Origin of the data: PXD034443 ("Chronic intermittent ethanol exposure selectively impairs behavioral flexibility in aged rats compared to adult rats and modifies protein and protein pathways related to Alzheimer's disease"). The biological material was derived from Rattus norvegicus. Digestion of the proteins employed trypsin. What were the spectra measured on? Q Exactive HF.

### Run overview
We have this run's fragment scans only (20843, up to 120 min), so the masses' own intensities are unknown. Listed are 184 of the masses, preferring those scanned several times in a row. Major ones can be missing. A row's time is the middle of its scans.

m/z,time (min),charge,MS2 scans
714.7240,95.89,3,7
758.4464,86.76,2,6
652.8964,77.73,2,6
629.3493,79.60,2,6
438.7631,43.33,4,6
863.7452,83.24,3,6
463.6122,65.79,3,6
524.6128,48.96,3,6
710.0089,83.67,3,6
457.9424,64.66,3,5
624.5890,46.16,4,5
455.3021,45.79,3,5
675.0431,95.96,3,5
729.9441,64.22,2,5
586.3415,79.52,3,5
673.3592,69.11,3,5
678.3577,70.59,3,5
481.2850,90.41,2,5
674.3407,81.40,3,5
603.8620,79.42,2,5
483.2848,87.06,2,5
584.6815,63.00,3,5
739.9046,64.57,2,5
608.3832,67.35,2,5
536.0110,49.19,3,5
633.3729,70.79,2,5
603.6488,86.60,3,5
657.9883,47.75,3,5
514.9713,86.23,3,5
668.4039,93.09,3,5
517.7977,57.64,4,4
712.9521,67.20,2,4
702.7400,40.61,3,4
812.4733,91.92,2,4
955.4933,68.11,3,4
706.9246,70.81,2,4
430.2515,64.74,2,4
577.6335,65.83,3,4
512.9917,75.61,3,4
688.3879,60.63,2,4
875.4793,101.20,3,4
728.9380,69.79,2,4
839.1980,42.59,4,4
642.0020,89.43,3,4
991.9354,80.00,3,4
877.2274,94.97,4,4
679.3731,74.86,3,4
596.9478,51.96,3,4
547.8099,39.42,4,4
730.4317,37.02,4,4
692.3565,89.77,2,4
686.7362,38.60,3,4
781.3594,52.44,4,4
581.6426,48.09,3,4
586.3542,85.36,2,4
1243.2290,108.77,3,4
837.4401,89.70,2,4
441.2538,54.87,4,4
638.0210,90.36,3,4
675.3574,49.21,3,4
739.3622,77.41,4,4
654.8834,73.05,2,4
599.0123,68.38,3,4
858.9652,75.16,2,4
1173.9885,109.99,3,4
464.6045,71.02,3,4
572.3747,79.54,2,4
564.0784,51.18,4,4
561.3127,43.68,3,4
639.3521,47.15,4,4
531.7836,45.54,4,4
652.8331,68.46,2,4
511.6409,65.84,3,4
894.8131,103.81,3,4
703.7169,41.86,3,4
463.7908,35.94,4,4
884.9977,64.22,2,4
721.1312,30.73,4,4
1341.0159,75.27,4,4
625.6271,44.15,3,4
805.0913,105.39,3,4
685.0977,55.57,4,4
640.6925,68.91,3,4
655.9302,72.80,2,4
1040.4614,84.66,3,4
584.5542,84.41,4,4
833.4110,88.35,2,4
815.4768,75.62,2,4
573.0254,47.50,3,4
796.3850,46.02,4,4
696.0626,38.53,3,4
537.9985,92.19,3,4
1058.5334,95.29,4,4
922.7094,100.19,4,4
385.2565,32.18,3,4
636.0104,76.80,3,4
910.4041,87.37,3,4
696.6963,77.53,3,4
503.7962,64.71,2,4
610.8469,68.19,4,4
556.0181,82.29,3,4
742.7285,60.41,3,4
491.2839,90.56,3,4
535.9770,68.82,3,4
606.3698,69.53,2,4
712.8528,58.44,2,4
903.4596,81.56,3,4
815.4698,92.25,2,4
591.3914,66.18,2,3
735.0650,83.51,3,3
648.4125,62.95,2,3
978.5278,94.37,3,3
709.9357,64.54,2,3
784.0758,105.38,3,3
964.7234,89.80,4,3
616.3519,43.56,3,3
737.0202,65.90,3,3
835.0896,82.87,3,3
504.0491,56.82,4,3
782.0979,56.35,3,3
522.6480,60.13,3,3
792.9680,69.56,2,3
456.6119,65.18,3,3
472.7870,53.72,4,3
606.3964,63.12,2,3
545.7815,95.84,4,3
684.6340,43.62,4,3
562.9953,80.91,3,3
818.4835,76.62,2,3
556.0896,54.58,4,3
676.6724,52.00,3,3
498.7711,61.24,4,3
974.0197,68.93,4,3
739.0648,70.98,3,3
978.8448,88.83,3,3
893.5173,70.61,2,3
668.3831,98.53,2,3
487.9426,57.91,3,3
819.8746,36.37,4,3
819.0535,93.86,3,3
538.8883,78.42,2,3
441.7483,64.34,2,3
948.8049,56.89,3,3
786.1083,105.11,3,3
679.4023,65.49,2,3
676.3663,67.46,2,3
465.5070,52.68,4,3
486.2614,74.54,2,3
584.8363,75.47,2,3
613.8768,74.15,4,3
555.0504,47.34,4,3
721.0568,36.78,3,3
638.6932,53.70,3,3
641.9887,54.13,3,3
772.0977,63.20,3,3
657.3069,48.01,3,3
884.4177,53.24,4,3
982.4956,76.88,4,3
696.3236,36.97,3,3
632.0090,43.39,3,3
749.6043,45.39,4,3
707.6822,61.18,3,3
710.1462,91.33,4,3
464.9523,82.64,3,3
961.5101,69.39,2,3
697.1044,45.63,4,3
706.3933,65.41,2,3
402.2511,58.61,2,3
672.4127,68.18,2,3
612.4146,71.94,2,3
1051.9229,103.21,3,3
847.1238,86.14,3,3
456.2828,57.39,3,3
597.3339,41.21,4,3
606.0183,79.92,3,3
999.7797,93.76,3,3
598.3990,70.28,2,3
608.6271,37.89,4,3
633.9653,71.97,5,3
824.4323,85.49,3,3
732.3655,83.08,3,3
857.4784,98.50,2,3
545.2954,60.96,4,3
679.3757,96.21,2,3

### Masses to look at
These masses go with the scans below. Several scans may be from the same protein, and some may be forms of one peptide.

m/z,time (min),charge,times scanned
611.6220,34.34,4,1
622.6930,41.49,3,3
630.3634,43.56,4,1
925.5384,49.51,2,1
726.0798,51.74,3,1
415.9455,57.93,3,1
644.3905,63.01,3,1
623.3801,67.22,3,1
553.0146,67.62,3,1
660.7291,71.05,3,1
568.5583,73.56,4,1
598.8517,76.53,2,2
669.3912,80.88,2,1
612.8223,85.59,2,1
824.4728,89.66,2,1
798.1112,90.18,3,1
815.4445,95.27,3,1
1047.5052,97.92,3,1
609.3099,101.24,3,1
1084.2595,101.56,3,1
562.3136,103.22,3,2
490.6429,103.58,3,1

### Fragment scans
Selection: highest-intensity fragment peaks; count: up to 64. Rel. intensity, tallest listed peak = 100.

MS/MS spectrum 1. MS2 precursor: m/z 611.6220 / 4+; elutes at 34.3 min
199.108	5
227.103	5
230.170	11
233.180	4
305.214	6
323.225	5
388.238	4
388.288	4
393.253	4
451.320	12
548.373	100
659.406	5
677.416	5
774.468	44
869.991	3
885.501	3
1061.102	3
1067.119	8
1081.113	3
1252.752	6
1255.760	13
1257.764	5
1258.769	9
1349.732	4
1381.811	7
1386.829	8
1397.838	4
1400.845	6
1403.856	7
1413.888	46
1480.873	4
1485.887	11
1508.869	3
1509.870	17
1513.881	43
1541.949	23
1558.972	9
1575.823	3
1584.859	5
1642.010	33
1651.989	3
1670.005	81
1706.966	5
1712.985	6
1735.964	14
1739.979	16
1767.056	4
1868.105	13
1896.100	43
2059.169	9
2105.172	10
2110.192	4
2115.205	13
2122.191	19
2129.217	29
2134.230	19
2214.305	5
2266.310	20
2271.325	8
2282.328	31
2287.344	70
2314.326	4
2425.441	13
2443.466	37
Sequences that fit: {"[+304.2071]-K[+304.2071]K[+304.2071]EDQQPEPK[+304.2071]": 0.99}
From: Small ArfGAP 1 (Smap1, A0ABK0L9X6)
Explained peaks:
m/z 451.320: y1 +K[+304.2071]
m/z 548.373: y2 +P
m/z 677.416: y3 +E
m/z 774.468: y4 +P
m/z 1706.966: y9
m/z 1413.888: b4
m/z 1541.949: b5 +Q
m/z 1670.005: b6 +Q
m/z 1767.056: b7 +P
m/z 1896.100: b8 +E
m/z 659.406: y3-H2O
m/z 885.501: y5-NH3
m/z 1651.989: b6-H2O
m/z 1642.010: a6
m/z 1868.105: a8
m/z 2443.466: precursor
m/z 305.214: cleaved tag

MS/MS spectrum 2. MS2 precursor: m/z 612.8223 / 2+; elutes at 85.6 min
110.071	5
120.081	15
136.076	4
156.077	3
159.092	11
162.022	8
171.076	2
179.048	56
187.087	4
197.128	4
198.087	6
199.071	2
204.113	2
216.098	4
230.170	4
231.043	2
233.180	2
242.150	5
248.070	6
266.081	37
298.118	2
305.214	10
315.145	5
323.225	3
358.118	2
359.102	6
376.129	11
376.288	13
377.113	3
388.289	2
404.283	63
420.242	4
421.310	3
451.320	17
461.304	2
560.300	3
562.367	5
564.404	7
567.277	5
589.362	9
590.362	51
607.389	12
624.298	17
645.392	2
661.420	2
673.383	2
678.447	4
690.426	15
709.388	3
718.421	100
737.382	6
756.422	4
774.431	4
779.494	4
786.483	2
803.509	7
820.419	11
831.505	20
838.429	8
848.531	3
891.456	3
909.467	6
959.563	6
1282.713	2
Sequences that fit: {"[+304.2071]-VWQIQSC[+57.0215]": 0.99}
From: ADP-ribosylation factor-like protein 3 (Arl3, P37996)
Explained peaks:
m/z 179.048: y1 +C[+57.0215]
m/z 266.081: y2 +S
m/z 404.283: b1 +[+304.2071]-V
m/z 590.362: b2 +W
m/z 718.421: b3 +Q
m/z 831.505: b4 +I
m/z 959.563: b5 +Q
m/z 248.070: y2-H2O
m/z 376.129: y3-H2O
m/z 377.113: y3-NH3
m/z 376.288: a1
m/z 562.367: a2
m/z 690.426: a3
m/z 803.509: a4
m/z 198.087: int QS-H2O
m/z 216.098: int QS
m/z 242.150: int QI
m/z 315.145: int WQ
m/z 159.092: immonium W
m/z 305.214: cleaved tag

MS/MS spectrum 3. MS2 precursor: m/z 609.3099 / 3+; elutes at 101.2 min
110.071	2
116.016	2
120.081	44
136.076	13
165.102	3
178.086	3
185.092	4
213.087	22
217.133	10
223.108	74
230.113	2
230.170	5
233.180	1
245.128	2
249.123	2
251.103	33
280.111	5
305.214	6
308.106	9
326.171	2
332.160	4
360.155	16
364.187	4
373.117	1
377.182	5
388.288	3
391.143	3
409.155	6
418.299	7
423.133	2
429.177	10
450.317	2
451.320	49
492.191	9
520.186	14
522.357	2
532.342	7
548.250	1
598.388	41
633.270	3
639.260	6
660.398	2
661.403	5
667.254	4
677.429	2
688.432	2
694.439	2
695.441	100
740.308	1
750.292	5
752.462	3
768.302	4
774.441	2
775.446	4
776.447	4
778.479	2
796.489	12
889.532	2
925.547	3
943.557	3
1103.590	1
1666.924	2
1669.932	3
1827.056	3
Sequences that fit: {"SYLPDFC[+57.0215]FTPFK[+304.2071]": 0.99}
From: GDP-L-fucose synthase (Gfus, G3V762)
Explained peaks:
m/z 451.320: y1 +K[+304.2071]
m/z 598.388: y2 +F
m/z 695.441: y3 +P
m/z 796.489: y4 +T
m/z 943.557: y5 +F
m/z 1103.590: y6 +C[+57.0215]
m/z 251.103: b2 +SY
m/z 364.187: b3 +L
m/z 677.429: y3-H2O
m/z 778.479: y4-H2O
m/z 925.547: y5-H2O
m/z 223.108: a2
m/z 185.092: int PD-CO
m/z 213.087: int PD
m/z 217.133: int PF-CO
m/z 245.128: int PF
m/z 249.123: int FT
m/z 280.111: int FC[+57.0215]-CO
m/z 308.106: int FC[+57.0215]
m/z 326.171: int LPD
m/z 360.155: int PDF
m/z 391.143: int C[+57.0215]FT-H2O
m/z 409.155: int C[+57.0215]FT
m/z 423.133: int DFC[+57.0215]
m/z 520.186: int PDFC[+57.0215]
m/z 667.254: int PDFC[+57.0215]F
m/z 768.302: int PDFC[+57.0215]FT
m/z 120.081: immonium F
m/z 136.076: immonium Y
m/z 305.214: cleaved tag

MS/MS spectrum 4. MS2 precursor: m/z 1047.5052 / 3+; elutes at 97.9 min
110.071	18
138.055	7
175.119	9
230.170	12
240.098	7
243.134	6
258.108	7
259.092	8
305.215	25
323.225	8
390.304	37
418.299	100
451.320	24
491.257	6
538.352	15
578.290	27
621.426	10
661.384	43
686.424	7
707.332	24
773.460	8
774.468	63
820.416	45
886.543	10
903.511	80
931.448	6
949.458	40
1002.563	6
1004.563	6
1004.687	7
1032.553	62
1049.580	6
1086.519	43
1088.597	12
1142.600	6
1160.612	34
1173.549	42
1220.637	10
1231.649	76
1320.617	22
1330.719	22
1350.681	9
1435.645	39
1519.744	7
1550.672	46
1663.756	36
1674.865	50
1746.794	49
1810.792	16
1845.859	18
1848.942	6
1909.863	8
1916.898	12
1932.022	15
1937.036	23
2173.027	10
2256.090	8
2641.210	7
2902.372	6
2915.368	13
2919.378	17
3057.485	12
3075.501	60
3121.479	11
Sequences that fit: {"[+304.2071]-IGGELEEQAVM[+15.9949]LDDFSHELESTQSR": 0.99}
From: Syntaxin-6 (Stx6, Q63635)
Explained peaks:
m/z 175.119: y1 +R
m/z 491.257: y4 +TQS
m/z 578.290: y5 +S
m/z 707.332: y6 +E
m/z 820.416: y7 +L
m/z 949.458: y8 +E
m/z 1086.519: y9 +H
m/z 1173.549: y10 +S
m/z 1320.617: y11 +F
m/z 1435.645: y12 +D
m/z 1550.672: y13 +D
m/z 1663.756: y14 +L
m/z 1810.792: y15 +M[+15.9949]
m/z 1909.863: y16 +V
m/z 418.299: b1 +[+304.2071]-I
m/z 661.384: b4 +GGE
m/z 774.468: b5 +L
m/z 903.511: b6 +E
m/z 1032.553: b7 +E
m/z 1160.612: b8 +Q
m/z 1231.649: b9 +A
m/z 1330.719: b10 +V
m/z 931.448: y8-H2O
m/z 1746.794: y15-CH4SO
m/z 1845.859: y16-CH4SO
m/z 1916.898: y17-CH4SO
m/z 1142.600: b8-H2O
m/z 390.304: a1
m/z 1004.563: a7
m/z 240.098: int EQ-H2O
m/z 243.134: int EL
m/z 258.108: int EQ
m/z 259.092: int EE
m/z 110.071: immonium H
m/z 305.215: cleaved tag

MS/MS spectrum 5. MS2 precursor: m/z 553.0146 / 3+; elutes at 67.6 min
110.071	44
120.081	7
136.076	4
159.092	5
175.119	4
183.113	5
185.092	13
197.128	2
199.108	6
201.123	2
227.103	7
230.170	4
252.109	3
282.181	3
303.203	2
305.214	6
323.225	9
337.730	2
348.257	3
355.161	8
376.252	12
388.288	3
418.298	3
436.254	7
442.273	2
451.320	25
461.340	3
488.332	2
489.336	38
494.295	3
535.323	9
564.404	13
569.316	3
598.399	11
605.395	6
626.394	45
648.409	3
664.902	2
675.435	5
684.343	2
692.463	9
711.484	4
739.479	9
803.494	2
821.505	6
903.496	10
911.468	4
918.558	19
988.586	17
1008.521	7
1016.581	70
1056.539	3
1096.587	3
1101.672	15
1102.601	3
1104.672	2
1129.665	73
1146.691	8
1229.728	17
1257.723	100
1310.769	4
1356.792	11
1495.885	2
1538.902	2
Sequences that fit: {"[+304.2071]-AIHLPEQLK[+304.2071]": 0.99}
From: Testis expressed gene 10 (Predicted) (Tex10, A6KJF4)
Explained peaks:
m/z 451.320: y1 +K[+304.2071]
m/z 564.404: y2 +L
m/z 692.463: y3 +Q
m/z 821.505: y4 +E
m/z 918.558: y5 +P
m/z 376.252: b1 +[+304.2071]-A
m/z 489.336: b2 +I
m/z 626.394: b3 +H
m/z 739.479: b4 +L
m/z 675.435: y3-NH3
m/z 803.494: y4-H2O
m/z 348.257: a1
m/z 461.340: a2
m/z 598.399: a3
m/z 711.484: a4
m/z 355.161: int PEQ
m/z 110.071: immonium H
m/z 305.214: cleaved tag

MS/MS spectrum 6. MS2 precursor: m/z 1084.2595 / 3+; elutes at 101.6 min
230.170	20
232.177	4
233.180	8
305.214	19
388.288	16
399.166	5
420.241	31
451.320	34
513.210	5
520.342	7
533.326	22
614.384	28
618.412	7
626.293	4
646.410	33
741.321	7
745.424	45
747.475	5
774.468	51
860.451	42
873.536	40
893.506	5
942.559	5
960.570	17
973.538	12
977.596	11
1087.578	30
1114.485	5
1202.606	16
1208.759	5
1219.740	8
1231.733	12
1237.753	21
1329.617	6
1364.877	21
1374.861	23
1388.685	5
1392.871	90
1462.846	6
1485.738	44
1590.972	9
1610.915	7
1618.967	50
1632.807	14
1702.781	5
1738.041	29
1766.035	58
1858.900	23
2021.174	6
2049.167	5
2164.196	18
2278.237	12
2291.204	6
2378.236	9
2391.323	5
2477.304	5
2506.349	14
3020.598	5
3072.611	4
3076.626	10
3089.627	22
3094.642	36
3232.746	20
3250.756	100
Sequences that fit: {"[+304.2071]-DLLQVSK[+304.2071]PEFPWDNIDMYK[+304.2071]": 0.99}
From: Proenkephalin-A (Penk, P04094)
Explained peaks:
m/z 451.320: y1 +K[+304.2071]
m/z 614.384: y2 +Y
m/z 745.424: y3 +M
m/z 860.451: y4 +D
m/z 973.538: y5 +I
m/z 1087.578: y6 +N
m/z 1202.606: y7 +D
m/z 1388.685: y8 +W
m/z 1485.738: y9 +P
m/z 1632.807: y10 +F
m/z 1858.900: y12 +PE
m/z 2291.204: y13 +K[+304.2071]
m/z 2378.236: y14 +S
m/z 2477.304: y15 +V
m/z 420.241: b1 +[+304.2071]-D
m/z 533.326: b2 +L
m/z 646.410: b3 +L
m/z 774.468: b4 +Q
m/z 873.536: b5 +V
m/z 960.570: b6 +S
m/z 1392.871: b7 +K[+304.2071]
m/z 1618.967: b9 +PE
m/z 1766.035: b10 +F
m/z 2049.167: b12 +PW
m/z 2164.196: b13 +D
m/z 2278.237: b14 +N
m/z 2391.323: b15 +I
m/z 2506.349: b16 +D
m/z 942.559: b6-H2O
m/z 1374.861: b7-H2O
m/z 618.412: a3
m/z 1364.877: a7
m/z 1590.972: a9
m/z 1738.041: a10
m/z 2021.174: a12
m/z 3250.756: precursor
m/z 399.166: int PWD
m/z 513.210: int PWDN
m/z 520.342: int SK[+304.2071]
m/z 626.293: int PWDNI
m/z 741.321: int PWDNID
m/z 305.214: cleaved tag

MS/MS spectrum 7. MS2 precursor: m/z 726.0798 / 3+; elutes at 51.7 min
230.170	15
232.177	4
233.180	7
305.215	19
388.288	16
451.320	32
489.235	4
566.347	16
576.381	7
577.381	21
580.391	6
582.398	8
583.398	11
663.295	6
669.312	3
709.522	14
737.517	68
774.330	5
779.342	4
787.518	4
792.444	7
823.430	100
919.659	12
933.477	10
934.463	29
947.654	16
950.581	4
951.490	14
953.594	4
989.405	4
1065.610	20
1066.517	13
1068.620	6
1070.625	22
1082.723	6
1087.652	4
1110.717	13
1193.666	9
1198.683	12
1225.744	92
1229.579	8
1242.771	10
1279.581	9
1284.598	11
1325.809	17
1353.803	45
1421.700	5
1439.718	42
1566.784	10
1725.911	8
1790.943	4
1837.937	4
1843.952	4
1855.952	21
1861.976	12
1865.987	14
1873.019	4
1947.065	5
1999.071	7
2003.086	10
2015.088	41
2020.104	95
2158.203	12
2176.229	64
Sequences that fit: {"[+304.2071]-K[+304.2071]PLYDQPC[+57.0215]DK[+304.2071]": 0.99}
From: MAGUK p55 subfamily member 3 (Mpp3, O88954)
Explained peaks:
m/z 451.320: y1 +K[+304.2071]
m/z 566.347: y2 +D
m/z 823.430: y4 +PC[+57.0215]
m/z 951.490: y5 +Q
m/z 1066.517: y6 +D
m/z 1229.579: y7 +Y
m/z 1439.718: y9 +PL
m/z 737.517: b1 +[+304.2071]-K[+304.2071]
m/z 947.654: b3 +PL
m/z 1110.717: b4 +Y
m/z 1225.744: b5 +D
m/z 1353.803: b6 +Q
m/z 1725.911: b9 +PC[+57.0215]D
m/z 933.477: y5-H2O
m/z 934.463: y5-NH3
m/z 1421.700: y9-H2O
m/z 709.522: a1
m/z 919.659: a3
m/z 1082.723: a4
m/z 1325.809: a6
m/z 2176.229: precursor
m/z 489.235: int PLYD
m/z 305.215: cleaved tag

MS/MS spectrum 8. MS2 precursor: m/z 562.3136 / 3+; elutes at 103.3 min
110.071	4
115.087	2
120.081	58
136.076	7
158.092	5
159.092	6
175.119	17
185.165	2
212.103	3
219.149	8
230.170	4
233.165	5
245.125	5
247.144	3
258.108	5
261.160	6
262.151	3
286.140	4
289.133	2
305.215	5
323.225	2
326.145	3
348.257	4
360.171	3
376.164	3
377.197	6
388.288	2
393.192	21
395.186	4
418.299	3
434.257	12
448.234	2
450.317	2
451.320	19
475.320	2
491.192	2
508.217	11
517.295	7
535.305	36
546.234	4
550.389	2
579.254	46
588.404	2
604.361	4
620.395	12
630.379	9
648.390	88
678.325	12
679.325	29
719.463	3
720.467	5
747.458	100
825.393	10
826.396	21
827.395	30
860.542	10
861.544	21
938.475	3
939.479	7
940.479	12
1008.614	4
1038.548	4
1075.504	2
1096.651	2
Sequences that fit: {"[+304.2071]-ETLVIFVADMSR": 0.99}
From: Cytoplasmic dynein 1 light intermediate chain 2 (Dync1li2, Q62698)
Explained peaks:
m/z 175.119: y1 +R
m/z 262.151: y2 +S
m/z 393.192: y3 +M
m/z 508.217: y4 +D
m/z 579.254: y5 +A
m/z 678.325: y6 +V
m/z 825.393: y7 +F
m/z 938.475: y8 +I
m/z 434.257: b1 +[+304.2071]-E
m/z 535.305: b2 +T
m/z 648.390: b3 +L
m/z 747.458: b4 +V
m/z 860.542: b5 +I
m/z 158.092: y1-NH3
m/z 245.125: y2-NH3
m/z 376.164: y3-NH3
m/z 491.192: y4-NH3
m/z 517.295: b2-H2O
m/z 630.379: b3-H2O
m/z 620.395: a3
m/z 719.463: a4
m/z 219.149: int FV-CO
m/z 233.165: int IF-CO
m/z 247.144: int FV
m/z 261.160: int IF
m/z 286.140: int VAD
m/z 120.081: immonium F
m/z 305.215: cleaved tag

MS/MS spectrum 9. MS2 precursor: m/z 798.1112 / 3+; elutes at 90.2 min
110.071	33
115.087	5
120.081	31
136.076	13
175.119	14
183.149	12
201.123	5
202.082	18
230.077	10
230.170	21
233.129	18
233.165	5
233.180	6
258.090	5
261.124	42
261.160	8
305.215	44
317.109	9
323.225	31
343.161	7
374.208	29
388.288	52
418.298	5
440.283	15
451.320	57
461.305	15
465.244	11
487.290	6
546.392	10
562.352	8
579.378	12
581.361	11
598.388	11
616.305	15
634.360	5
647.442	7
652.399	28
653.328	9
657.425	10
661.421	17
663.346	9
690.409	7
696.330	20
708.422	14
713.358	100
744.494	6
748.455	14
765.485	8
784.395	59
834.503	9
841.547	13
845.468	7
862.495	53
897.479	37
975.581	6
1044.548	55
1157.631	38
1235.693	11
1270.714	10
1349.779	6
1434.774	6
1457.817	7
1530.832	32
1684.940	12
Sequences that fit: {"NSDLK[+304.2071]PYIIFIAPPSQER": 0.99}
From: Protein PALS1 (Pals1, B4F7E7)
Explained peaks:
m/z 175.119: y1 +R
m/z 616.305: y5
m/z 713.358: y6 +P
m/z 784.395: y7 +A
m/z 897.479: y8 +I
m/z 1044.548: y9 +F
m/z 1157.631: y10 +I
m/z 1270.714: y11 +I
m/z 1530.832: y13 +PY
m/z 202.082: b2 +NS
m/z 317.109: b3 +D
m/z 862.495: b5 +LK[+304.2071]
m/z 1235.693: b8 +PYI
m/z 696.330: y6-NH3
m/z 845.468: b5-NH3
m/z 834.503: a5
m/z 233.129: int PY-CO
m/z 233.165: int IF-CO
m/z 261.124: int PY
m/z 261.160: int IF
m/z 374.208: int PYI
m/z 487.290: int PYII
m/z 546.392: int LK[+304.2071]
m/z 634.360: int PYIIF
m/z 661.421: int DLK[+304.2071]
m/z 748.455: int SDLK[+304.2071]
m/z 120.081: immonium F
m/z 136.076: immonium Y
m/z 305.215: cleaved tag

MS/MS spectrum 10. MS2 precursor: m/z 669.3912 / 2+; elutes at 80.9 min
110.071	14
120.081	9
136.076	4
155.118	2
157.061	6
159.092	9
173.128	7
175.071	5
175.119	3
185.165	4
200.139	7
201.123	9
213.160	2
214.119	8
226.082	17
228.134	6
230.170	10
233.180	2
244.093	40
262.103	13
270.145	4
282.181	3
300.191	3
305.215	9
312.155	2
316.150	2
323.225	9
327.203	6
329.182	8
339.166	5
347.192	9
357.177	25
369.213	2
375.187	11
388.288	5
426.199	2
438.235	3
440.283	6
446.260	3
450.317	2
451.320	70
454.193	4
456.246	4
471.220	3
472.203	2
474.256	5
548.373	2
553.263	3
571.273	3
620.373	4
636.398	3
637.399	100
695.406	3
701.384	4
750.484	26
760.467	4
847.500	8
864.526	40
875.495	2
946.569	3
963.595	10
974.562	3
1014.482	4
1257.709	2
Sequences that fit: {"SSSLVNLWK[+304.2071]": 0.99}
From: Metabotropic glutamate receptor 5 (Grm5, P31424)
Explained peaks:
m/z 451.320: y1 +K[+304.2071]
m/z 637.399: y2 +W
m/z 750.484: y3 +L
m/z 864.526: y4 +N
m/z 963.595: y5 +V
m/z 175.071: b2 +SS
m/z 262.103: b3 +S
m/z 375.187: b4 +L
m/z 474.256: b5 +V
m/z 701.384: b7 +NL
m/z 620.373: y2-NH3
m/z 847.500: y4-NH3
m/z 946.569: y5-NH3
m/z 157.061: b2-H2O
m/z 244.093: b3-H2O
m/z 357.177: b4-H2O
m/z 456.246: b5-H2O
m/z 571.273: b6-NH3
m/z 347.192: a4
m/z 446.260: a5
m/z 173.128: int SL-CO
m/z 185.165: int LV-CO
m/z 200.139: int NL-CO
m/z 201.123: int SL
m/z 213.160: int LV
m/z 214.119: int VN
m/z 228.134: int NL
m/z 282.181: int SLV-H2O
m/z 300.191: int SLV
m/z 327.203: int LVN
m/z 440.283: int LVNL
m/z 159.092: immonium W
m/z 305.215: cleaved tag

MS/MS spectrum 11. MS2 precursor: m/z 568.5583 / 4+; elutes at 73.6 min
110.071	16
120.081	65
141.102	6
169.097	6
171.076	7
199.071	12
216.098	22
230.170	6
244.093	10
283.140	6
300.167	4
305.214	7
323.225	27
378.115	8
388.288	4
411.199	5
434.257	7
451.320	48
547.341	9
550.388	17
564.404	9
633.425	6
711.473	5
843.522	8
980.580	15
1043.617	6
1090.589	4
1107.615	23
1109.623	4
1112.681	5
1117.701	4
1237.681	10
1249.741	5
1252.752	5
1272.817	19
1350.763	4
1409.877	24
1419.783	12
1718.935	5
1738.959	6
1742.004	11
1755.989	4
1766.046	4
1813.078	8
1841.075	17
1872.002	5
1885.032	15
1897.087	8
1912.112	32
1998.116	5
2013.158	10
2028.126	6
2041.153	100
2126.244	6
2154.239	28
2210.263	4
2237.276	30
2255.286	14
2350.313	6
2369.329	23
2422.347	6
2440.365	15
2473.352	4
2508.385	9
Sequences that fit: none found

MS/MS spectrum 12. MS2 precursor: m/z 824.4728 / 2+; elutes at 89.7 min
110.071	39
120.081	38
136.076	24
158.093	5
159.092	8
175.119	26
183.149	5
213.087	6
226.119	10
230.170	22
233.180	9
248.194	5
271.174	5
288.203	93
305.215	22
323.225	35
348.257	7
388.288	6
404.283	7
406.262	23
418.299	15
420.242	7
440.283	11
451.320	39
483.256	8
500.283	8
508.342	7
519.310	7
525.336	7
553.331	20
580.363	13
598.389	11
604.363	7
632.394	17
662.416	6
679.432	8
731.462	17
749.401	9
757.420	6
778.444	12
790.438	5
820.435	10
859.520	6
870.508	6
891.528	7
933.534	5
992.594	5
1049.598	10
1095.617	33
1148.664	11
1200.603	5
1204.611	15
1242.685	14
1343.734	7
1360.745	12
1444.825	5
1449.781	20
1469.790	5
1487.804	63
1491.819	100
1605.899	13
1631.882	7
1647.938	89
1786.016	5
Sequences that fit: {"[+304.2071]-TFPQLSAVPDIR": 0.99}
From: D-glutamate cyclase, mitochondrial (Dglucy, D4A9W3)
Explained peaks:
m/z 175.119: y1 +R
m/z 288.203: y2 +I
m/z 500.283: y4 +PD
m/z 757.420: y7 +SAV
m/z 870.508: y8 +L
m/z 1095.617: y10 +PQ
m/z 1242.685: y11 +F
m/z 406.262: b1 +[+304.2071]-T
m/z 553.331: b2 +F
m/z 778.444: b4 +PQ
m/z 891.528: b5 +L
m/z 1049.598: b7 +SA
m/z 1148.664: b8 +V
m/z 1360.745: b10 +PD
m/z 158.093: y1-NH3
m/z 271.174: y2-NH3
m/z 483.256: y4-NH3
m/z 525.336: a2
m/z 1647.938: precursor
m/z 120.081: immonium F
m/z 305.215: cleaved tag

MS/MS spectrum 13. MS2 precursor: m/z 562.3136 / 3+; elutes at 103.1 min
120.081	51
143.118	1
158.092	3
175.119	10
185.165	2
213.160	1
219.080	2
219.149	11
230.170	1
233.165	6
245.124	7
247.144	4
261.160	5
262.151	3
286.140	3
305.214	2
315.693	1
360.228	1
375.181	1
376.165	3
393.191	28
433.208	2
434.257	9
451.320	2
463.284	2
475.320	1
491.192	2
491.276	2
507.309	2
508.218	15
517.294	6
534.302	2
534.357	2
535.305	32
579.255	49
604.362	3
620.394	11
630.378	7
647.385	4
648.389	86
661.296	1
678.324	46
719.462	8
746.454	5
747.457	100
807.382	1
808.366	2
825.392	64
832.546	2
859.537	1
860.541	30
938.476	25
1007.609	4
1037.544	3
Same precursor as scan 8 and at about the same time. Recurring here: that scan's y1, y2, y3, y4, y5, y6, y7 and y8.
Sequences that fit: {"[+304.2071]-ETLVIFVADMSR": 0.99}
From: Cytoplasmic dynein 1 light intermediate chain 2 (Dync1li2, Q62698)
Explained peaks:
m/z 175.119: y1 +R
m/z 262.151: y2 +S
m/z 393.191: y3 +M
m/z 508.218: y4 +D
m/z 579.255: y5 +A
m/z 678.324: y6 +V
m/z 825.392: y7 +F
m/z 938.476: y8 +I
m/z 1037.544: y9 +V
m/z 434.257: b1 +[+304.2071]-E
m/z 535.305: b2 +T
m/z 648.389: b3 +L
m/z 747.457: b4 +V
m/z 860.541: b5 +I
m/z 1007.609: b6 +F
m/z 158.092: y1-NH3
m/z 245.124: y2-NH3
m/z 375.181: y3-H2O
m/z 376.165: y3-NH3
m/z 491.192: y4-NH3
m/z 661.296: y6-NH3
m/z 807.382: y7-H2O
m/z 808.366: y7-NH3
m/z 517.294: b2-H2O
m/z 630.378: b3-H2O
m/z 507.309: a2
m/z 620.394: a3
m/z 719.462: a4
m/z 832.546: a5
m/z 185.165: int LV-CO
m/z 213.160: int LV
m/z 219.080: int MS
m/z 219.149: int FV-CO
m/z 233.165: int IF-CO
m/z 247.144: int FV
m/z 261.160: int IF
m/z 286.140: int VAD
m/z 360.228: int VIF
m/z 433.208: int FVAD
m/z 120.081: immonium F
m/z 305.214: cleaved tag

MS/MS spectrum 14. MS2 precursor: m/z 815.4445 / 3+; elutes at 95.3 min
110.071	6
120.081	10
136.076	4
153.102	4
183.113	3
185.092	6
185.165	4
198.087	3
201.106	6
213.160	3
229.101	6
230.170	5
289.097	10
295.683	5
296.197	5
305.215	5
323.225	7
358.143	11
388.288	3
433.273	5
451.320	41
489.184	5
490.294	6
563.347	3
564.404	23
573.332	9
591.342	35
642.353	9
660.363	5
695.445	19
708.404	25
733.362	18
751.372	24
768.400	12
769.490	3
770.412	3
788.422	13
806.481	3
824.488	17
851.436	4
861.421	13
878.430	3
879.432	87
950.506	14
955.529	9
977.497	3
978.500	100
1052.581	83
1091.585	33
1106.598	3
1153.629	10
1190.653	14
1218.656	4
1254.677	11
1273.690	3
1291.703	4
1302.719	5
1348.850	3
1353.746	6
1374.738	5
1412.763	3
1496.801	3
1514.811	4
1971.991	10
Sequences that fit: {"[+304.2071]-GAGTC[+57.0215]QVIVTTPMEMLK[+304.2071]": 0.99}
From: Mitochondrial glutamate carrier 1 (Slc25a22, A0A0G2K5L2)
Explained peaks:
m/z 451.320: y1 +K[+304.2071]
m/z 564.404: y2 +L
m/z 695.445: y3 +M
m/z 824.488: y4 +E
m/z 955.529: y5 +M
m/z 1052.581: y6 +P
m/z 1153.629: y7 +T
m/z 1254.677: y8 +T
m/z 1353.746: y9 +V
m/z 433.273: b2 +[+304.2071]-GA
m/z 490.294: b3 +G
m/z 591.342: b4 +T
m/z 751.372: b5 +C[+57.0215]
m/z 879.432: b6 +Q
m/z 978.500: b7 +V
m/z 1091.585: b8 +I
m/z 1190.653: b9 +V
m/z 1291.703: b10 +T
m/z 806.481: y4-H2O
m/z 573.332: b4-H2O
m/z 733.362: b5-H2O
m/z 861.421: b6-H2O
m/z 1273.690: b10-H2O
m/z 1374.738: b11-H2O
m/z 563.347: a4
m/z 851.436: a6
m/z 950.506: a7
m/z 185.165: int VI-CO
m/z 201.106: int PM-CO
m/z 213.160: int VI
m/z 229.101: int PM
m/z 289.097: int C[+57.0215]Q
m/z 358.143: int PME
m/z 489.184: int PMEM
m/z 305.215: cleaved tag

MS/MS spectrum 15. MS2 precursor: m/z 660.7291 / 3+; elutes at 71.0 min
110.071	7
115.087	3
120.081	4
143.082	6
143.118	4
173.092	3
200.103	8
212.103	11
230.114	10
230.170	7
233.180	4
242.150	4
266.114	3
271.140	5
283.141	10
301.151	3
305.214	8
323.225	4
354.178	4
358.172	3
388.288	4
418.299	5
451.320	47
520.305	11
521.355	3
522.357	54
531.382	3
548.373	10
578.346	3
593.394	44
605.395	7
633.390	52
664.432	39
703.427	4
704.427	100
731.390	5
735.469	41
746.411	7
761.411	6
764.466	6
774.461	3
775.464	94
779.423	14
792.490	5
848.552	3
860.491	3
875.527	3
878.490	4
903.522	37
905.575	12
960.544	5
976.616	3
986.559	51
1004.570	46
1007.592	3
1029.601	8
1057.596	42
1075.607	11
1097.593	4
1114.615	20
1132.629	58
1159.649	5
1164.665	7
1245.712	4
Sequences that fit: {"[+304.2071]-GTGIAAQTAGIAAAAK[+304.2071]": 0.99}
From: Mitochondrial ribosomal protein S11 (Mrps11, D4A040)
Explained peaks:
m/z 451.320: y1 +K[+304.2071]
m/z 522.357: y2 +A
m/z 593.394: y3 +A
m/z 664.432: y4 +A
m/z 735.469: y5 +A
m/z 848.552: y6 +I
m/z 905.575: y7 +G
m/z 976.616: y8 +A
m/z 520.305: b3 +[+304.2071]-GTG
m/z 633.390: b4 +I
m/z 704.427: b5 +A
m/z 775.464: b6 +A
m/z 903.522: b7 +Q
m/z 1004.570: b8 +T
m/z 1075.607: b9 +A
m/z 1132.629: b10 +G
m/z 1245.712: b11 +I
m/z 986.559: b8-H2O
m/z 1057.596: b9-H2O
m/z 1114.615: b10-H2O
m/z 605.395: a4
m/z 875.527: a7
m/z 115.087: int AA-CO
m/z 143.082: int AA
m/z 173.092: int TA
m/z 200.103: int AQ
m/z 212.103: int QT-H2O
m/z 230.114: int QT
m/z 242.150: int GIA
m/z 271.140: int AAQ
m/z 283.141: int AQT-H2O
m/z 301.151: int AQT
m/z 358.172: int QTAG
m/z 305.214: cleaved tag

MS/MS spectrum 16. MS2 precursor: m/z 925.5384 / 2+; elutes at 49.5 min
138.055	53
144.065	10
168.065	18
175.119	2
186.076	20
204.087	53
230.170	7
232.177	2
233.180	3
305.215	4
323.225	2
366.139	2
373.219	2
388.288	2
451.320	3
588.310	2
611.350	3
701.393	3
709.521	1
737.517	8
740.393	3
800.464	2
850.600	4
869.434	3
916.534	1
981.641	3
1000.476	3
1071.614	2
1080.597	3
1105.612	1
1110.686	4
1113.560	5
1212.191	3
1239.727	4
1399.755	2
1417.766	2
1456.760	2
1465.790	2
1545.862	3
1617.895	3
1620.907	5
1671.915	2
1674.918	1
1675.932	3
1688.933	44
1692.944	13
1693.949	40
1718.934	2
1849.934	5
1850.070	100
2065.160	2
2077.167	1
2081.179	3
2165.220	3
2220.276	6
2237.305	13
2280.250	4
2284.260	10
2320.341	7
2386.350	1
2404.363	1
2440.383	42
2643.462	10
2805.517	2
Sequences that fit: {"[+304.2071]-K[+304.2071]LMEEC[+57.0215]K[+304.2071]": 0.90}
From: Vesicle-associated membrane protein-associated protein A (Vapa, Q9Z270)
Explained peaks:
m/z 451.320: y1 +K[+304.2071]
m/z 611.350: y2 +C[+57.0215]
m/z 740.393: y3 +E
m/z 869.434: y4 +E
m/z 1000.476: y5 +M
m/z 1113.560: y6 +L
m/z 737.517: b1 +[+304.2071]-K[+304.2071]
m/z 850.600: b2 +L
m/z 981.641: b3 +M
m/z 1110.686: b4 +E
m/z 1239.727: b5 +E
m/z 1399.755: b6 +C[+57.0215]
m/z 709.521: a1
m/z 916.534: precursor-H2O^2
m/z 1850.070: precursor
m/z 305.215: cleaved tag

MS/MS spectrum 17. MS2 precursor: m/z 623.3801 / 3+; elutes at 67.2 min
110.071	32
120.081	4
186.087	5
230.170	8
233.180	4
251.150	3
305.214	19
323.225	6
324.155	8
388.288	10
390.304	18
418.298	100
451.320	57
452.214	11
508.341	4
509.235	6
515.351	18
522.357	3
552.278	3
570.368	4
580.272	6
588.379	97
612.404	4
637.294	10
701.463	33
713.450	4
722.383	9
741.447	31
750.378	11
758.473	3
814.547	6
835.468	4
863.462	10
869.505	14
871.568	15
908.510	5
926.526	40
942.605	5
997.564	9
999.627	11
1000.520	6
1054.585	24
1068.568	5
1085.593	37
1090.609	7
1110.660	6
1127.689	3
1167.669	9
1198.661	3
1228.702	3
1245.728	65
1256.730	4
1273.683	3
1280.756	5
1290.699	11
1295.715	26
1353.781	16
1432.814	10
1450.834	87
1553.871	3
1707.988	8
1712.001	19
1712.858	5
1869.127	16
Sequences that fit: {"[+304.2071]-LPPEQGAGLLHK[+304.2071]": 0.99}
From: COMM domain containing 8 (Commd8, F7EMP1)
Explained peaks:
m/z 451.320: y1 +K[+304.2071]
m/z 588.379: y2 +H
m/z 701.463: y3 +L
m/z 814.547: y4 +L
m/z 871.568: y5 +G
m/z 942.605: y6 +A
m/z 999.627: y7 +G
m/z 1127.689: y8 +Q
m/z 1256.730: y9 +E
m/z 1353.781: y10 +P
m/z 1450.834: y11 +P
m/z 418.298: b1 +[+304.2071]-L
m/z 515.351: b2 +P
m/z 612.404: b3 +P
m/z 741.447: b4 +E
m/z 869.505: b5 +Q
m/z 926.526: b6 +G
m/z 997.564: b7 +A
m/z 1054.585: b8 +G
m/z 1167.669: b9 +L
m/z 1280.756: b10 +L
m/z 570.368: y2-H2O
m/z 1110.660: y8-NH3
m/z 1432.814: y11-H2O
m/z 908.510: b6-H2O
m/z 390.304: a1
m/z 713.450: a4
m/z 186.087: int QG
m/z 251.150: int LH
m/z 324.155: int PPE
m/z 452.214: int PPEQ
m/z 509.235: int PPEQG
m/z 580.272: int PPEQGA
m/z 110.071: immonium H
m/z 305.214: cleaved tag

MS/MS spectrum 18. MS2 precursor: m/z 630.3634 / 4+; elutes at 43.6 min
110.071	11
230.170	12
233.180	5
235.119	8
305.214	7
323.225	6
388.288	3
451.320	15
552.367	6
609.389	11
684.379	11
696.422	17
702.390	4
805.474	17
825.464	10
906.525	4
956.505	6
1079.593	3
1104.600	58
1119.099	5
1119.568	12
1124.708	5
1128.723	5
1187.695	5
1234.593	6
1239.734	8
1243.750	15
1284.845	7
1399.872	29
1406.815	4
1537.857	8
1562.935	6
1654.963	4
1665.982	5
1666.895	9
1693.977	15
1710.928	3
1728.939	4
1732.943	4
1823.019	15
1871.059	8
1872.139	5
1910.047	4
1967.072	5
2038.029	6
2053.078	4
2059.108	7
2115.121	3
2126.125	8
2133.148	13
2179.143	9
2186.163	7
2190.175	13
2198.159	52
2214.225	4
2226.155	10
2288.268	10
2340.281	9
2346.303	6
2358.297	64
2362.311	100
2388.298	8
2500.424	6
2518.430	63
Sequences that fit: {"[+304.2071]-K[+304.2071]K[+304.2071]DDYMESGTK[+304.2071]": 0.99}
From: Leucine-rich repeat transmembrane protein FLRT1 (Flrt1, D4AC39)
Explained peaks:
m/z 451.320: y1 +K[+304.2071]
m/z 552.367: y2 +T
m/z 609.389: y3 +G
m/z 696.422: y4 +S
m/z 825.464: y5 +E
m/z 956.505: y6 +M
m/z 1119.568: y7 +Y
m/z 1234.593: y8 +D
m/z 1284.845: b3 +[+304.2071]-K[+304.2071]K[+304.2071]D
m/z 1399.872: b4 +D
m/z 1562.935: b5 +Y
m/z 1693.977: b6 +M
m/z 1823.019: b7 +E
m/z 1910.047: b8 +S
m/z 1967.072: b9 +G
m/z 1665.982: a6
m/z 2518.430: precursor
m/z 305.214: cleaved tag

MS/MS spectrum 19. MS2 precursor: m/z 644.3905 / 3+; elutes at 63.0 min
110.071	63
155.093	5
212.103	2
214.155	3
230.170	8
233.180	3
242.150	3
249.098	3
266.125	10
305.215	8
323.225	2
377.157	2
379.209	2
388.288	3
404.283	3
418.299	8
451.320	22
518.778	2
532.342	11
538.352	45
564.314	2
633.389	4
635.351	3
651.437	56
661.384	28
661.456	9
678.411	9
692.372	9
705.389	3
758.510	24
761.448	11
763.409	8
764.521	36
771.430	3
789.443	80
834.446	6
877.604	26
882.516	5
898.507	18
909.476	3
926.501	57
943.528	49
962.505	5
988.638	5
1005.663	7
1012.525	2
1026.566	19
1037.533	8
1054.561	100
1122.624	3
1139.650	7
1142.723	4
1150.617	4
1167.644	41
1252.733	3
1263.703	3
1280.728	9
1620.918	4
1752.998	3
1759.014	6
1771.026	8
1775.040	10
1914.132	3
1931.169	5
Sequences that fit: {"[+304.2071]-LNEQHQLILSK[+304.2071]": 0.99}
From: Small ArfGAP 1 (Smap1, A0ABK0L9X6)
Explained peaks:
m/z 451.320: y1 +K[+304.2071]
m/z 538.352: y2 +S
m/z 651.437: y3 +L
m/z 764.521: y4 +I
m/z 877.604: y5 +L
m/z 1005.663: y6 +Q
m/z 1142.723: y7 +H
m/z 418.299: b1 +[+304.2071]-L
m/z 532.342: b2 +N
m/z 661.384: b3 +E
m/z 789.443: b4 +Q
m/z 926.501: b5 +H
m/z 1054.561: b6 +Q
m/z 1167.644: b7 +L
m/z 1280.728: b8 +I
m/z 988.638: y6-NH3
m/z 771.430: b4-H2O
m/z 909.476: b5-NH3
m/z 1037.533: b6-NH3
m/z 518.778: b6-H2O^2
m/z 1150.617: b7-NH3
m/z 1263.703: b8-NH3
m/z 633.389: a3
m/z 761.448: a4
m/z 898.507: a5
m/z 1026.566: a6
m/z 1139.650: a7
m/z 1252.733: a8
m/z 1931.169: precursor
m/z 214.155: int QL-CO
m/z 242.150: int QL
m/z 266.125: int QH
m/z 379.209: int HQL
m/z 110.071: immonium H
m/z 305.215: cleaved tag
Probably co-isolated: [+304.2071]-MGAAGAAQPNPPLK[+304.2071] (3+), giving b3 564.314, b4 635.351, y3 661.456, b5 692.372, y4 758.510, b6 763.409, b7 834.446, b8 962.505

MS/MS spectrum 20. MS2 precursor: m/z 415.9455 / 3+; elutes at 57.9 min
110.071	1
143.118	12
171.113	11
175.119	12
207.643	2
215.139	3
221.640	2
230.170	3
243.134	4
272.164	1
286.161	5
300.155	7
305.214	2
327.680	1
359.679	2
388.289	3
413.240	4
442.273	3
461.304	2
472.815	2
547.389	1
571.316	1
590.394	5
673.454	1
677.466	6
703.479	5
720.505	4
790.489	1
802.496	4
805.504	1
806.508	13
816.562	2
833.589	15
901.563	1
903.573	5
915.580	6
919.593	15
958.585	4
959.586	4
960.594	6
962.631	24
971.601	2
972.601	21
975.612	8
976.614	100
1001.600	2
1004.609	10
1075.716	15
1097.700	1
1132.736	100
Sequences that fit: {"[+42.0106]-GLLSILRK[+304.2071]": 0.90}
From: ADP-ribosylation factor-like protein 3 (Arl3, P37996)
Explained peaks:
m/z 720.505: y3 +LRK[+304.2071]
m/z 833.589: y4 +I
m/z 413.240: b4
m/z 590.394: y2-NH3
m/z 703.479: y3-NH3
m/z 816.562: y4-NH3
m/z 305.214: cleaved tag

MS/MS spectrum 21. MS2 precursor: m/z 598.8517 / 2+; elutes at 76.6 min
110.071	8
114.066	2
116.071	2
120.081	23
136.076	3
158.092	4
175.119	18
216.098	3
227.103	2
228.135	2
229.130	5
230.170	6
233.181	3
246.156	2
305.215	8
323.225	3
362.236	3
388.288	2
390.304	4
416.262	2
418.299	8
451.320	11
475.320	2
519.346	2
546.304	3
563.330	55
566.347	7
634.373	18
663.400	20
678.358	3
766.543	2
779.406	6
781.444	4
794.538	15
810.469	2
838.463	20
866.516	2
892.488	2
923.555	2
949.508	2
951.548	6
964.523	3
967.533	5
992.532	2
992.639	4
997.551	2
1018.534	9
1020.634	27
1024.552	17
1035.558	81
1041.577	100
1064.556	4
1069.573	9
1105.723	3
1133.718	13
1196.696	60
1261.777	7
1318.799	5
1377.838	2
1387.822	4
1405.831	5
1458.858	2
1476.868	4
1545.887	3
Sequences that fit: {"[+304.2071]-ITDFGLAR": 0.99}
From: Mitogen-activated protein kinase kinase kinase 10 (Map3k10, D3ZG83) (or a close relative)
Explained peaks:
m/z 175.119: y1 +R
m/z 246.156: y2 +A
m/z 416.262: y4 +GL
m/z 563.330: y5 +F
m/z 678.358: y6 +D
m/z 779.406: y7 +T
m/z 418.299: b1 +[+304.2071]-I
m/z 519.346: b2 +T
m/z 634.373: b3 +D
m/z 781.444: b4 +F
m/z 838.463: b5 +G
m/z 951.548: b6 +L
m/z 158.092: y1-NH3
m/z 229.130: y2-NH3
m/z 546.304: y5-NH3
m/z 390.304: a1
m/z 810.469: a5
m/z 923.555: a6
m/z 1196.696: precursor
m/z 120.081: immonium F
m/z 305.215: cleaved tag

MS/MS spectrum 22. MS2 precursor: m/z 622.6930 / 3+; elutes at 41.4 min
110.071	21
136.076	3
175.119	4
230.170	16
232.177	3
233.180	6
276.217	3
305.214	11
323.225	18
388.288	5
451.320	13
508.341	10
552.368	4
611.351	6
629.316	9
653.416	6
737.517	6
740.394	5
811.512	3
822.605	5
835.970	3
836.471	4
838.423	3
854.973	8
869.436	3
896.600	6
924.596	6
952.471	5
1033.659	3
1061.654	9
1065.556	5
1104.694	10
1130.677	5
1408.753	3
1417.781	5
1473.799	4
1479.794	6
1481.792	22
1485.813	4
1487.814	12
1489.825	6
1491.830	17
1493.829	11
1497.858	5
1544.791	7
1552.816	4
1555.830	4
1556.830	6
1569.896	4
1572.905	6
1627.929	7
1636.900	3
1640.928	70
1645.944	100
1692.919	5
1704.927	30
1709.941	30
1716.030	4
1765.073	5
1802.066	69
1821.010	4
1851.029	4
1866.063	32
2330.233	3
Compared with scan 16, the neutral mass is about 15.99 Da heavier. The peaks in common include that scan's b1, y1, y2, y3 and y4.
Sequences that fit: {"[+304.2071]-K[+304.2071]LM[+15.9949]EEC[+57.0215]K[+304.2071]": 0.90}
From: Vesicle-associated membrane protein-associated protein A (Vapa, Q9Z270)
Explained peaks:
m/z 451.320: y1 +K[+304.2071]
m/z 611.351: y2 +C[+57.0215]
m/z 740.394: y3 +E
m/z 869.436: y4 +E
m/z 737.517: b1 +[+304.2071]-K[+304.2071]
m/z 952.471: y5-CH4SO
m/z 1065.556: y6-CH4SO
m/z 822.605: a2
m/z 1866.063: precursor
m/z 305.214: cleaved tag

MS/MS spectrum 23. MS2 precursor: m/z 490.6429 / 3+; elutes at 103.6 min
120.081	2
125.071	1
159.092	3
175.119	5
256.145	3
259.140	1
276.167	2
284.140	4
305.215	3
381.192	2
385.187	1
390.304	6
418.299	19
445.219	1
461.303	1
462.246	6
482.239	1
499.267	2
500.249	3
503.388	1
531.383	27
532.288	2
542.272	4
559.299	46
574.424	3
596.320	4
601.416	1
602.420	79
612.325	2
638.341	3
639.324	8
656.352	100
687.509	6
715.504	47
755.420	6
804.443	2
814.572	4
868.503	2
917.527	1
Sequences that fit: {"[+304.2071]-ILALVPPWTR": 0.99}
From: Elongator complex protein 3 (Elp3, D4ACM1)
Explained peaks:
m/z 175.119: y1 +R
m/z 276.167: y2 +T
m/z 462.246: y3 +W
m/z 559.299: y4 +P
m/z 656.352: y5 +P
m/z 755.420: y6 +V
m/z 868.503: y7 +L
m/z 418.299: b1 +[+304.2071]-I
m/z 531.383: b2 +L
m/z 602.420: b3 +A
m/z 715.504: b4 +L
m/z 814.572: b5 +V
m/z 259.140: y2-NH3
m/z 445.219: y3-NH3
m/z 542.272: y4-NH3
m/z 638.341: y5-H2O
m/z 639.324: y5-NH3
m/z 390.304: a1
m/z 503.388: a2
m/z 574.424: a3
m/z 687.509: a4
m/z 256.145: int PW-CO
m/z 284.140: int PW
m/z 381.192: int PPW
m/z 385.187: int PWT
m/z 482.239: int PPWT
m/z 159.092: immonium W
m/z 305.215: cleaved tag

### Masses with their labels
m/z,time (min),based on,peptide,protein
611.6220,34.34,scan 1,[+304.2071]-K[+304.2071]K[+304.2071]EDQQPEPK[+304.2071],Smap1
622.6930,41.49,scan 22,[+304.2071]-K[+304.2071]LM[+15.9949]EEC[+57.0215]K[+304.2071],Vapa
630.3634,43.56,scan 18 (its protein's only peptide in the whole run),[+304.2071]-K[+304.2071]K[+304.2071]DDYMESGTK[+304.2071],Flrt1 (rests on one peptide)
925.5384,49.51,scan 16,[+304.2071]-K[+304.2071]LMEEC[+57.0215]K[+304.2071],Vapa
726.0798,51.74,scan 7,[+304.2071]-K[+304.2071]PLYDQPC[+57.0215]DK[+304.2071],Mpp3
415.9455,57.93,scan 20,[+42.0106]-GLLSILRK[+304.2071],Arl3
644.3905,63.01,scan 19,[+304.2071]-LNEQHQLILSK[+304.2071],Smap1
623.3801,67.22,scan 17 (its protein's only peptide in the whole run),[+304.2071]-LPPEQGAGLLHK[+304.2071],Commd8 (rests on one peptide)
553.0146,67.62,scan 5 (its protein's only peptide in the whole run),[+304.2071]-AIHLPEQLK[+304.2071],Tex10 (rests on one peptide)
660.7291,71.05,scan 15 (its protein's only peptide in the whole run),[+304.2071]-GTGIAAQTAGIAAAAK[+304.2071],Mrps11 (rests on one peptide)
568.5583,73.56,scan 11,unassigned,-
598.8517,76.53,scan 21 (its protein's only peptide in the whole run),[+304.2071]-ITDFGLAR,Map3k10 (or a close relative) (rests on one peptide)
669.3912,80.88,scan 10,SSSLVNLWK[+304.2071],Grm5
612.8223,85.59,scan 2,[+304.2071]-VWQIQSC[+57.0215],Arl3
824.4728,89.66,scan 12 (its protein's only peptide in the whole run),[+304.2071]-TFPQLSAVPDIR,Dglucy (rests on one peptide)
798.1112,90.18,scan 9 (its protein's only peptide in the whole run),NSDLK[+304.2071]PYIIFIAPPSQER,Pals1 (rests on one peptide)
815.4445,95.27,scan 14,[+304.2071]-GAGTC[+57.0215]QVIVTTPMEMLK[+304.2071],Slc25a22
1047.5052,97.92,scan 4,[+304.2071]-IGGELEEQAVM[+15.9949]LDDFSHELESTQSR,Stx6
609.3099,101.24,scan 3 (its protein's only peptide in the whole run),SYLPDFC[+57.0215]FTPFK[+304.2071],Gfus (rests on one peptide)
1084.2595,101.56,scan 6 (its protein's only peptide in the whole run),[+304.2071]-DLLQVSK[+304.2071]PEFPWDNIDMYK[+304.2071],Penk (rests on one peptide)
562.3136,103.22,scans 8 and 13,[+304.2071]-ETLVIFVADMSR,Dync1li2
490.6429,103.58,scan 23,[+304.2071]-ILALVPPWTR,Elp3

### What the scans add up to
- Scans 1 and 19: 2 peptides of Small ArfGAP 1 (Smap1, A0ABK0L9X6). These scans cover residues 115-125 and 297-306 of its 569 residues.
- Scans 2 and 20: 2 peptides of ADP-ribosylation factor-like protein 3 (Arl3, P37996). These scans cover residues 2-9 and 152-158 of its 182 residues.